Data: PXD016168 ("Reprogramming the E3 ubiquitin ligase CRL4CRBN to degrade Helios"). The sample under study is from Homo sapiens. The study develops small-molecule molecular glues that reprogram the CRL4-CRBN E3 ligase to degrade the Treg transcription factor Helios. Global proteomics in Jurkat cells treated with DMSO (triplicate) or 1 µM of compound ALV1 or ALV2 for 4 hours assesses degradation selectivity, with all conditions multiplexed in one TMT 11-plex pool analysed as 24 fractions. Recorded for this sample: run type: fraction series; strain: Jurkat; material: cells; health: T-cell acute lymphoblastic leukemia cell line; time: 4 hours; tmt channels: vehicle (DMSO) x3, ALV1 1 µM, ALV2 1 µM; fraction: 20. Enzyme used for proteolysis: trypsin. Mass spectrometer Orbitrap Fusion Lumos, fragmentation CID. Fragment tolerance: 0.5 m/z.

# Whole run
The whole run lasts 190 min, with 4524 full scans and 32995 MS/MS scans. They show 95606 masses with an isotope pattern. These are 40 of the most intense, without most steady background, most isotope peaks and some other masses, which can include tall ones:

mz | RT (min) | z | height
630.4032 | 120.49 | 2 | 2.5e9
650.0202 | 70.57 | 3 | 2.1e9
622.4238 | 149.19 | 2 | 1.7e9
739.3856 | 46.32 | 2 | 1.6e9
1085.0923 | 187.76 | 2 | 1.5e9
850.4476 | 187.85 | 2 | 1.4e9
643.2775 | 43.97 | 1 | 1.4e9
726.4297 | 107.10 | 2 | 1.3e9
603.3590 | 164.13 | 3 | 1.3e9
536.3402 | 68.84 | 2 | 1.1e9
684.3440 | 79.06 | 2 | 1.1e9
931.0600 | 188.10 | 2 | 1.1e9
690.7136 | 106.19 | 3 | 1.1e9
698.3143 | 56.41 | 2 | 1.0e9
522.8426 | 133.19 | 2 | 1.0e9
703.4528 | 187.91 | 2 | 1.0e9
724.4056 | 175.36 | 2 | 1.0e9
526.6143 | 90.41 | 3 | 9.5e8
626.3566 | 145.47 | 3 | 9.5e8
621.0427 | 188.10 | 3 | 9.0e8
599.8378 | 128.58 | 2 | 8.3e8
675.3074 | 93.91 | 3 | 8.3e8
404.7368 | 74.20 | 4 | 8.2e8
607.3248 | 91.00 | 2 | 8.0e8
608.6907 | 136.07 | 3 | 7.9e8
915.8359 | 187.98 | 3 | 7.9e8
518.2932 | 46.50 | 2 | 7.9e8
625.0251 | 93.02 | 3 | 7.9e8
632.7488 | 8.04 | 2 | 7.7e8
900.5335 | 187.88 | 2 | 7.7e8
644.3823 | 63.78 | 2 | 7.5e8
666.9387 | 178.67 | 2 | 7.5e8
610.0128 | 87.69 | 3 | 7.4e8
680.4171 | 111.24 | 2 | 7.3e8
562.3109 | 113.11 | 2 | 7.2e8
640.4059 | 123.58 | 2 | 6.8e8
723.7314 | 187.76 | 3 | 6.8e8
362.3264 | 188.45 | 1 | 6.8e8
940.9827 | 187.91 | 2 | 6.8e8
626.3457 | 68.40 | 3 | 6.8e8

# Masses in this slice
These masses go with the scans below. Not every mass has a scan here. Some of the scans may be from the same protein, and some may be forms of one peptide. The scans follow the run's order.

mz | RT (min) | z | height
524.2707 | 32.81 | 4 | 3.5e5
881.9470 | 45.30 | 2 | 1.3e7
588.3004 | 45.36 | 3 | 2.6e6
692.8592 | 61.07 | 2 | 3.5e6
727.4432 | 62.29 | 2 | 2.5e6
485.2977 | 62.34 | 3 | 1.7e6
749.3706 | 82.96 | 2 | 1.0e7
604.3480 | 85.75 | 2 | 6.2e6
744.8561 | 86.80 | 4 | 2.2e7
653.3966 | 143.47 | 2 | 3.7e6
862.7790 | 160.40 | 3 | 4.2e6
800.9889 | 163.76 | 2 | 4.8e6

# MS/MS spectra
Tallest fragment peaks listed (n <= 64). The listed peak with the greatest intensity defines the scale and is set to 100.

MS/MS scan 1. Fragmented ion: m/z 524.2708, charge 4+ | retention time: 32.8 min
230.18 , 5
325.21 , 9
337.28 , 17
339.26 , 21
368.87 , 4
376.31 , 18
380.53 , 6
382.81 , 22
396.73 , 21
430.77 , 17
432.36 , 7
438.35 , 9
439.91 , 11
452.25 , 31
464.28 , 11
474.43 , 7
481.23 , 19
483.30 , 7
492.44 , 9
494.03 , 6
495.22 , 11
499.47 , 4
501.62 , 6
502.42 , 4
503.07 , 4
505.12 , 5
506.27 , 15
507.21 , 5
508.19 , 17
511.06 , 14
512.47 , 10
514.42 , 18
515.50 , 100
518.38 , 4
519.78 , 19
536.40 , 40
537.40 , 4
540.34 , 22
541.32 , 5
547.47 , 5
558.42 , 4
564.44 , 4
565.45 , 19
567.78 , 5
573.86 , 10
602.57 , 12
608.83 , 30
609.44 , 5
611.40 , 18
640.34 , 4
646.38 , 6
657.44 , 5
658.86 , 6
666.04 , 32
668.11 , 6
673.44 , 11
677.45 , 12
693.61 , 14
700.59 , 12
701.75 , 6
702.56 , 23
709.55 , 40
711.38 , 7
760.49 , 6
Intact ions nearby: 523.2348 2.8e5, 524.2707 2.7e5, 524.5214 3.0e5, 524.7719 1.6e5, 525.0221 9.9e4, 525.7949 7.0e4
Fragment assignments: 376.31 y1 +K[TMT6plex], 536.40 y2 +C[Carbamidomethyl], 673.44 y3 +H, 337.28 y3^2+, 760.49 y4 +S, 565.45 y8^2+, 608.83 y9^2+ +S, 666.04 y10^2+ +N, 709.55 y11^2+ +S, 540.34 b2 +[TMT6plex]-FY, 677.45 b3 +H, 339.26 b3^2+, 382.81 b4^2+ +S, 439.91 b5^2+ +N, 547.47 b8^2+ +SGA, 611.40 b9^2+ +Q, 668.11 b10^2+ +L, 711.38 b11^2+ +S, 518.38 y2-H2O, 702.56 b11-H2O^2+, 537.40 y2 isotope, 541.32 b2 isotope
First choice: [TMT6plex]-FYHSNSGAQLSHC[Carbamidomethyl]K[TMT6plex] 0.99

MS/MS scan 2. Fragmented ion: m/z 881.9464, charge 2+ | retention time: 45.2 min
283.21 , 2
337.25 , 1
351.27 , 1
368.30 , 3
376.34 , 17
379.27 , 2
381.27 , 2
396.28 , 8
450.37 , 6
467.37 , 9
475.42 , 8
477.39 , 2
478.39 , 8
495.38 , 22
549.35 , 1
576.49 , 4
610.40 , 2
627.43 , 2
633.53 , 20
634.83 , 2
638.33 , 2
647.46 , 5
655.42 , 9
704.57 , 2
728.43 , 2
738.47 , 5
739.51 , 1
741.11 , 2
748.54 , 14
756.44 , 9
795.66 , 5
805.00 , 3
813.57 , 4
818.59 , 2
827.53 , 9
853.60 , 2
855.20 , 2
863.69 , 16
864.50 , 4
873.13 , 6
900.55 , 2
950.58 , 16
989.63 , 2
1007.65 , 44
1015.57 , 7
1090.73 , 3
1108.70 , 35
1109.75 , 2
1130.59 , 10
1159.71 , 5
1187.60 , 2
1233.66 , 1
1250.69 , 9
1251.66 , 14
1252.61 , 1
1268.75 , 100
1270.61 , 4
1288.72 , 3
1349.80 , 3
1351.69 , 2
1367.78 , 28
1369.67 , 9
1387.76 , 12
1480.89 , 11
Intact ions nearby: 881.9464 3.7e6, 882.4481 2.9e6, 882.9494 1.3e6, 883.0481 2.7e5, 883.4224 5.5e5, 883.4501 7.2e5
Fragment assignments: 376.34 y1 +K[TMT6plex], 475.42 y2 +V, 576.49 y3 +T, 633.53 y4 +G, 748.54 y5 +D, 863.69 y6 +D, 950.58 y7 +S, 1007.65 y8 +G, 1108.70 y9 +T, 1268.75 y10 +C[Carbamidomethyl], 1367.78 y11 +V, 1480.89 y12 +L, 805.00 y13^2+ +Q, 283.21 b3 +GPQ, 396.28 b4 +L, 495.38 b5 +V, 655.42 b6 +C[Carbamidomethyl], 756.44 b7 +T, 813.57 b8 +G, 900.55 b9 +S, 1015.57 b10 +D, 1130.59 b11 +D, 1187.60 b12 +G, 1288.72 b13 +T, 1387.76 b14 +V, 989.63 y8-H2O, 1090.73 y9-H2O, 1250.69 y10-H2O, 1251.66 y10-NH3, 1349.80 y11-H2O, 379.27 b4-NH3, 477.39 b5-H2O, 478.39 b5-NH3, 638.33 b6-NH3, 738.47 b7-H2O, 1270.61 b13-H2O, 1369.67 b14-H2O, 368.30 a4, 467.37 a5, 873.13 parent-H2O^2+, 864.50 y6 isotope, 1109.75 y9 isotope, 1252.61 y10-NH3 isotope
First choice: GPQLVC[Carbamidomethyl]TGSDDGTVK[TMT6plex] 0.99

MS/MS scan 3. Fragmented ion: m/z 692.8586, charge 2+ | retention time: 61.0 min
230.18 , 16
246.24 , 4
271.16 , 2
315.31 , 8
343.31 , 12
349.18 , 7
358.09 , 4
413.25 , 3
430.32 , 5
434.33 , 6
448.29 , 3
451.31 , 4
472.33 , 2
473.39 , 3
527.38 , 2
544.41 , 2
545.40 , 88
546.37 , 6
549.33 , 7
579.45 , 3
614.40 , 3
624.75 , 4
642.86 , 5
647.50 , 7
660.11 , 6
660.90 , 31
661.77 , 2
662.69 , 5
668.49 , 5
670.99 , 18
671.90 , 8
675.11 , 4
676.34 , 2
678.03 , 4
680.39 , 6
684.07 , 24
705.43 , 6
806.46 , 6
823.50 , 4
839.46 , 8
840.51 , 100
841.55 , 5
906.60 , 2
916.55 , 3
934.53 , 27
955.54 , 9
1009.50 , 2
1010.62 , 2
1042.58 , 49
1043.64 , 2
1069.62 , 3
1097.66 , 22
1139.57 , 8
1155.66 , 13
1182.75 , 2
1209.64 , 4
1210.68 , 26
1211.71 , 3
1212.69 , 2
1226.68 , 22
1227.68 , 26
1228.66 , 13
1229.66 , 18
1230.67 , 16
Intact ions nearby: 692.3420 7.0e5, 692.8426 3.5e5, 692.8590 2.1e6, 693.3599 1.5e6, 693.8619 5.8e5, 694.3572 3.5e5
Fragment assignments: 451.31 y3 +YLR, 579.45 y4 +Q, 680.39 y5 +T, 840.51 y6 +C[Carbamidomethyl], 955.54 y7 +D, 1042.58 y8 +S, 343.31 b1 +[TMT6plex]-I, 430.32 b2 +S, 545.40 b3 +D, 705.43 b4 +C[Carbamidomethyl], 806.46 b5 +T, 934.53 b6 +Q, 1097.66 b7 +Y, 1210.68 b8 +L, 434.33 y3-NH3, 823.50 y6-NH3, 527.38 b3-H2O, 916.55 b6-H2O, 315.31 a1, 1069.62 a7, 684.07 parent-H2O^2+, 546.37 b3 isotope, 841.55 y6 isotope, 1043.64 y8 isotope, 1211.71 b8 isotope
First choice: [TMT6plex]-ISDC[Carbamidomethyl]TQYLR 0.99

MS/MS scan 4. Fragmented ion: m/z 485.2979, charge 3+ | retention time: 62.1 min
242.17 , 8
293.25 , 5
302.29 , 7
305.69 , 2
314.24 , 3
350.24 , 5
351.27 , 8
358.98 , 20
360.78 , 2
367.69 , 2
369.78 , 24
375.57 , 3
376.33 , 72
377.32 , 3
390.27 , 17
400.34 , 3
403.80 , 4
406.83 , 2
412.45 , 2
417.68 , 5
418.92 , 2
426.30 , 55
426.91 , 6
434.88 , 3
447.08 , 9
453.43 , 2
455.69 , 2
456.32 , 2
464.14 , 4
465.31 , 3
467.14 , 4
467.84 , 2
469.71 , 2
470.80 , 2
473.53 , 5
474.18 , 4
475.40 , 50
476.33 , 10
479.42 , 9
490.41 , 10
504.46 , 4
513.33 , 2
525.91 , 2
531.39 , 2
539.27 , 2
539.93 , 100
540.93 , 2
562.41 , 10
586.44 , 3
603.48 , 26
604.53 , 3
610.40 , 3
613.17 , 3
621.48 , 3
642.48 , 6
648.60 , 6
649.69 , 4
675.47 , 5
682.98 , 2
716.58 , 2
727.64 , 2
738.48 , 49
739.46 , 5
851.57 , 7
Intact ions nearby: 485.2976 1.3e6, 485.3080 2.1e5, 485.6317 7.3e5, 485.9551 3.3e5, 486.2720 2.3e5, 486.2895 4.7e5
Fragment assignments: 376.33 y1 +K[TMT6plex], 475.40 y2 +V, 603.48 y3 +Q, 716.58 y4 +L, 358.98 y4^2+, 456.32 b2 +[TMT6plex]-EP, 610.40 b4 +PG, 738.48 b5 +Q, 369.78 b5^2+, 851.57 b6 +L, 426.30 b6^2+, 490.41 b7^2+ +Q, 539.93 b8^2+ +V, 586.44 y3-NH3, 479.42 parent-H2O^3+, 377.32 y1 isotope, 476.33 y2 isotope, 604.53 y3 isotope, 739.46 b5 isotope
First choice: [TMT6plex]-EPPGQLQVK[TMT6plex] 0.99

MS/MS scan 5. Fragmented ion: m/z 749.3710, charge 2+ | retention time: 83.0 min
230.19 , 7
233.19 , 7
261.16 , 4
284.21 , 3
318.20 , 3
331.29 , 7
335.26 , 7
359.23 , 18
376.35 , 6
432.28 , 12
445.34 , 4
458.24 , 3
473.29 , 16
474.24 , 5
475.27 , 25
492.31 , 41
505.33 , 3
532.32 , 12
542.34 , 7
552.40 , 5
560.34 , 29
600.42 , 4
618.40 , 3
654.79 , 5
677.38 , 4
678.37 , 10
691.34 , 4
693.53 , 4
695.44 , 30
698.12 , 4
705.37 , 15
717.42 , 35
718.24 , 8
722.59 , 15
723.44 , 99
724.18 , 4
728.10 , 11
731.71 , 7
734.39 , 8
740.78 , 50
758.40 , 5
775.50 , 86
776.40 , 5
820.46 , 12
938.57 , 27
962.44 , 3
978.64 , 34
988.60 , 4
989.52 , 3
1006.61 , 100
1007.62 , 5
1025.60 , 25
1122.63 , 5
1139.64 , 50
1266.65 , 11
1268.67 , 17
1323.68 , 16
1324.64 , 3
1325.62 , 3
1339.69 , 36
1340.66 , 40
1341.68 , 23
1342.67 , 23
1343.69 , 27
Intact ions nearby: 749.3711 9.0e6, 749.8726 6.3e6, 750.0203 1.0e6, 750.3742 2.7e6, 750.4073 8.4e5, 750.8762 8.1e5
Fragment assignments: 492.31 y4, 678.37 y5 +W, 775.50 y6 +P, 938.57 y7 +Y, 1025.60 y8 +S, 1139.64 y9 +N, 359.23 b1 +[TMT6plex]-E, 473.29 b2 +N, 560.34 b3 +S, 723.44 b4 +Y, 820.46 b5 +P, 1006.61 b6 +W, 1266.65 b8 +PY, 1323.68 b9 +G, 475.27 y4-NH3, 758.40 y6-NH3, 1122.63 y9-NH3, 542.34 b3-H2O, 705.37 b4-H2O, 988.60 b6-H2O, 331.29 a1, 445.34 a2, 532.32 a3, 695.44 a4, 740.78 parent-H2O^2+, 776.40 y6 isotope, 1324.64 b9 isotope
First choice: [TMT6plex]-ENSYPWPYGR 0.99

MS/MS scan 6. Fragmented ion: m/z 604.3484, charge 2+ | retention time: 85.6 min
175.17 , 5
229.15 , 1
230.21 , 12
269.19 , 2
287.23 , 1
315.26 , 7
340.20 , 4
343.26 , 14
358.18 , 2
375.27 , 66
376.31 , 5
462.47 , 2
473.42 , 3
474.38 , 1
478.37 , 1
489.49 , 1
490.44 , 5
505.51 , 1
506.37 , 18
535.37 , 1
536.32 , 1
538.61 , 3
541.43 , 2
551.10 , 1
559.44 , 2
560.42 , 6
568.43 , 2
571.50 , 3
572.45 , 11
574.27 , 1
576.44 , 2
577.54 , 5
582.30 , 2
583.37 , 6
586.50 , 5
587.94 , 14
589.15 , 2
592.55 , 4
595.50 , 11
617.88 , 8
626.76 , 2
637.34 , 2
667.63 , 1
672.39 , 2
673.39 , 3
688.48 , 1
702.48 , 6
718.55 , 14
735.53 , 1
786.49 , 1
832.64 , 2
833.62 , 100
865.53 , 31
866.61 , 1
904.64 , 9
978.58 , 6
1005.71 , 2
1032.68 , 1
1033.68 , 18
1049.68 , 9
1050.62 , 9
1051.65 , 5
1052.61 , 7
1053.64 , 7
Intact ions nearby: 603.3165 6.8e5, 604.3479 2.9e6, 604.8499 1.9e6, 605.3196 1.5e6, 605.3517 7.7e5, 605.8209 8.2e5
Fragment assignments: 175.17 y1 +R, 375.27 y3 +AE, 490.44 y4 +D, 702.48 y6 +VI, 865.53 y7 +Y, 343.26 b1 +[TMT6plex]-I, 506.37 b2 +Y, 718.55 b4 +VI, 833.62 b5 +D, 904.64 b6 +A, 1033.68 b7 +E, 358.18 y3-NH3, 473.42 y4-NH3, 586.50 y5-NH3, 315.26 a1, 577.54 a3, 595.50 parent-H2O^2+, 376.31 y3 isotope, 866.61 y7 isotope
First choice: [TMT6plex]-IYVIDAER 0.98

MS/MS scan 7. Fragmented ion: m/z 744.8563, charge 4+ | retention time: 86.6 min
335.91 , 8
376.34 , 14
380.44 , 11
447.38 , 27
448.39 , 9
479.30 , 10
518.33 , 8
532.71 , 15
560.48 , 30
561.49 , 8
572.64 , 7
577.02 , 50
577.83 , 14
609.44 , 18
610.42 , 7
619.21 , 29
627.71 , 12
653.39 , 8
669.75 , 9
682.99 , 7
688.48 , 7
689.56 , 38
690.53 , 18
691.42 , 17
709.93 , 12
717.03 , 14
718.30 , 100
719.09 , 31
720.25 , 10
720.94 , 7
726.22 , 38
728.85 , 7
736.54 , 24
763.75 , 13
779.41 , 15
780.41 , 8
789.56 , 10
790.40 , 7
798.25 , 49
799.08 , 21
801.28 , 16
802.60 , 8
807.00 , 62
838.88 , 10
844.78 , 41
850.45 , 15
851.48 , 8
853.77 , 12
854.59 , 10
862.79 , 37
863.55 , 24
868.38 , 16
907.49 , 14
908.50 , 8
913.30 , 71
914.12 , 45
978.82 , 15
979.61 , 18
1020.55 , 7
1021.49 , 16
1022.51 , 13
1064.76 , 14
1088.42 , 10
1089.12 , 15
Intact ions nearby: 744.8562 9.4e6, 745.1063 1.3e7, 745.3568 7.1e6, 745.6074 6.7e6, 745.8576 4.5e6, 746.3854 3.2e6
Fragment assignments: 376.34 y1 +K[TMT6plex], 447.38 y2 +A, 560.48 y3 +L, 689.56 y4 +E, 802.60 y5 +I, 572.64 y8^2+ +FGH, 718.30 y11^2+ +PGH, 479.30 y11^3+, 798.25 y12^2+ +C[Carbamidomethyl], 862.79 y13^2+ +E, 913.30 y14^2+ +T, 978.82 y15^2+ +M, 518.33 b2 +[TMT6plex]-C[Carbamidomethyl]Q, 779.41 b4 +TC[Carbamidomethyl], 850.45 b5 +A, 907.49 b6 +G, 1021.49 b7 +N, 577.02 b8^2+ +M, 979.61 y7-NH3, 448.39 y2 isotope, 561.49 y3 isotope, 690.53 y4 isotope, 780.41 b4 isotope, 851.48 b5 isotope, 1022.51 b7 isotope
First choice: [TMT6plex]-C[Carbamidomethyl]QTC[Carbamidomethyl]AGNMTEC[Carbamidomethyl]PGHFGHIELAK[TMT6plex] 0.99

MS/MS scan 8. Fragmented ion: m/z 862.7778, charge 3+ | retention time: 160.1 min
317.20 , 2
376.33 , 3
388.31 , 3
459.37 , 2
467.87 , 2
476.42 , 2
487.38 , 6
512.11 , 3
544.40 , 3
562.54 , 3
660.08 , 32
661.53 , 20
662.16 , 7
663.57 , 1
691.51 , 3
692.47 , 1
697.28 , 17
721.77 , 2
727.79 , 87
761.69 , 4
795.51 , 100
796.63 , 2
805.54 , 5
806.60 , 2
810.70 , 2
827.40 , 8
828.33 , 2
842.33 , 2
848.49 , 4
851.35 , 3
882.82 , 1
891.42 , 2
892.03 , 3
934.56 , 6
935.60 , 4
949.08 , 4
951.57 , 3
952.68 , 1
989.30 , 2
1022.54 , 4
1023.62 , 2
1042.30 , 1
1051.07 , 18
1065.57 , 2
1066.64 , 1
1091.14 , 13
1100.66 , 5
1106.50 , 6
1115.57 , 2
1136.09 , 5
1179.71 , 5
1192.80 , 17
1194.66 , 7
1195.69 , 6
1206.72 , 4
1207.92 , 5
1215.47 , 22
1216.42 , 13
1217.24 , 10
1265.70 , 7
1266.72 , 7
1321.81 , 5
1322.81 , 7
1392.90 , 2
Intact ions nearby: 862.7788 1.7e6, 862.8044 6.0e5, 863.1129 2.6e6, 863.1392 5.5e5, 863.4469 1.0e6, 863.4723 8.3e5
Fragment assignments: no assignments
First choice: no peptide assigned

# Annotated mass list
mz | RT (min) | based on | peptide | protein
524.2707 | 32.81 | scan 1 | [TMT6plex]-FYHSNSGAQLSHC[Carbamidomethyl]K[TMT6plex] | CIZ1
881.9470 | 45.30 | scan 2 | GPQLVC[Carbamidomethyl]TGSDDGTVK[TMT6plex] | SNRNP40
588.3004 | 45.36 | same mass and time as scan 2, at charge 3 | GPQLVC[Carbamidomethyl]TGSDDGTVK[TMT6plex] | SNRNP40
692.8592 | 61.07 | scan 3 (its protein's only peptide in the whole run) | [TMT6plex]-ISDC[Carbamidomethyl]TQYLR | WDR19 (rests on one peptide)
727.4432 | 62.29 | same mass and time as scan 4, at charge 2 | [TMT6plex]-EPPGQLQVK[TMT6plex] | CIZ1
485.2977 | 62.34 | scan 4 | [TMT6plex]-EPPGQLQVK[TMT6plex] | CIZ1
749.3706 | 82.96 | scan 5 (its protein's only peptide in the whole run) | [TMT6plex]-ENSYPWPYGR | AURKB (rests on one peptide)
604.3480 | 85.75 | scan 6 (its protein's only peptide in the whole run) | [TMT6plex]-IYVIDAER | DENND3 (rests on one peptide)
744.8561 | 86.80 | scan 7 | [TMT6plex]-C[Carbamidomethyl]QTC[Carbamidomethyl]AGNMTEC[Carbamidomethyl]PGHFGHIELAK[TMT6plex] | POLR2A
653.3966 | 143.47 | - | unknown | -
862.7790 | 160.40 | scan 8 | unknown | -
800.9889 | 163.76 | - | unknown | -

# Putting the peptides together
- Scans 1 and 4: 2 peptides of Cip1-interacting zinc finger protein (CIZ1, Q9ULV3). These scans cover residues 272-280 and 807-820 of its 898 residues.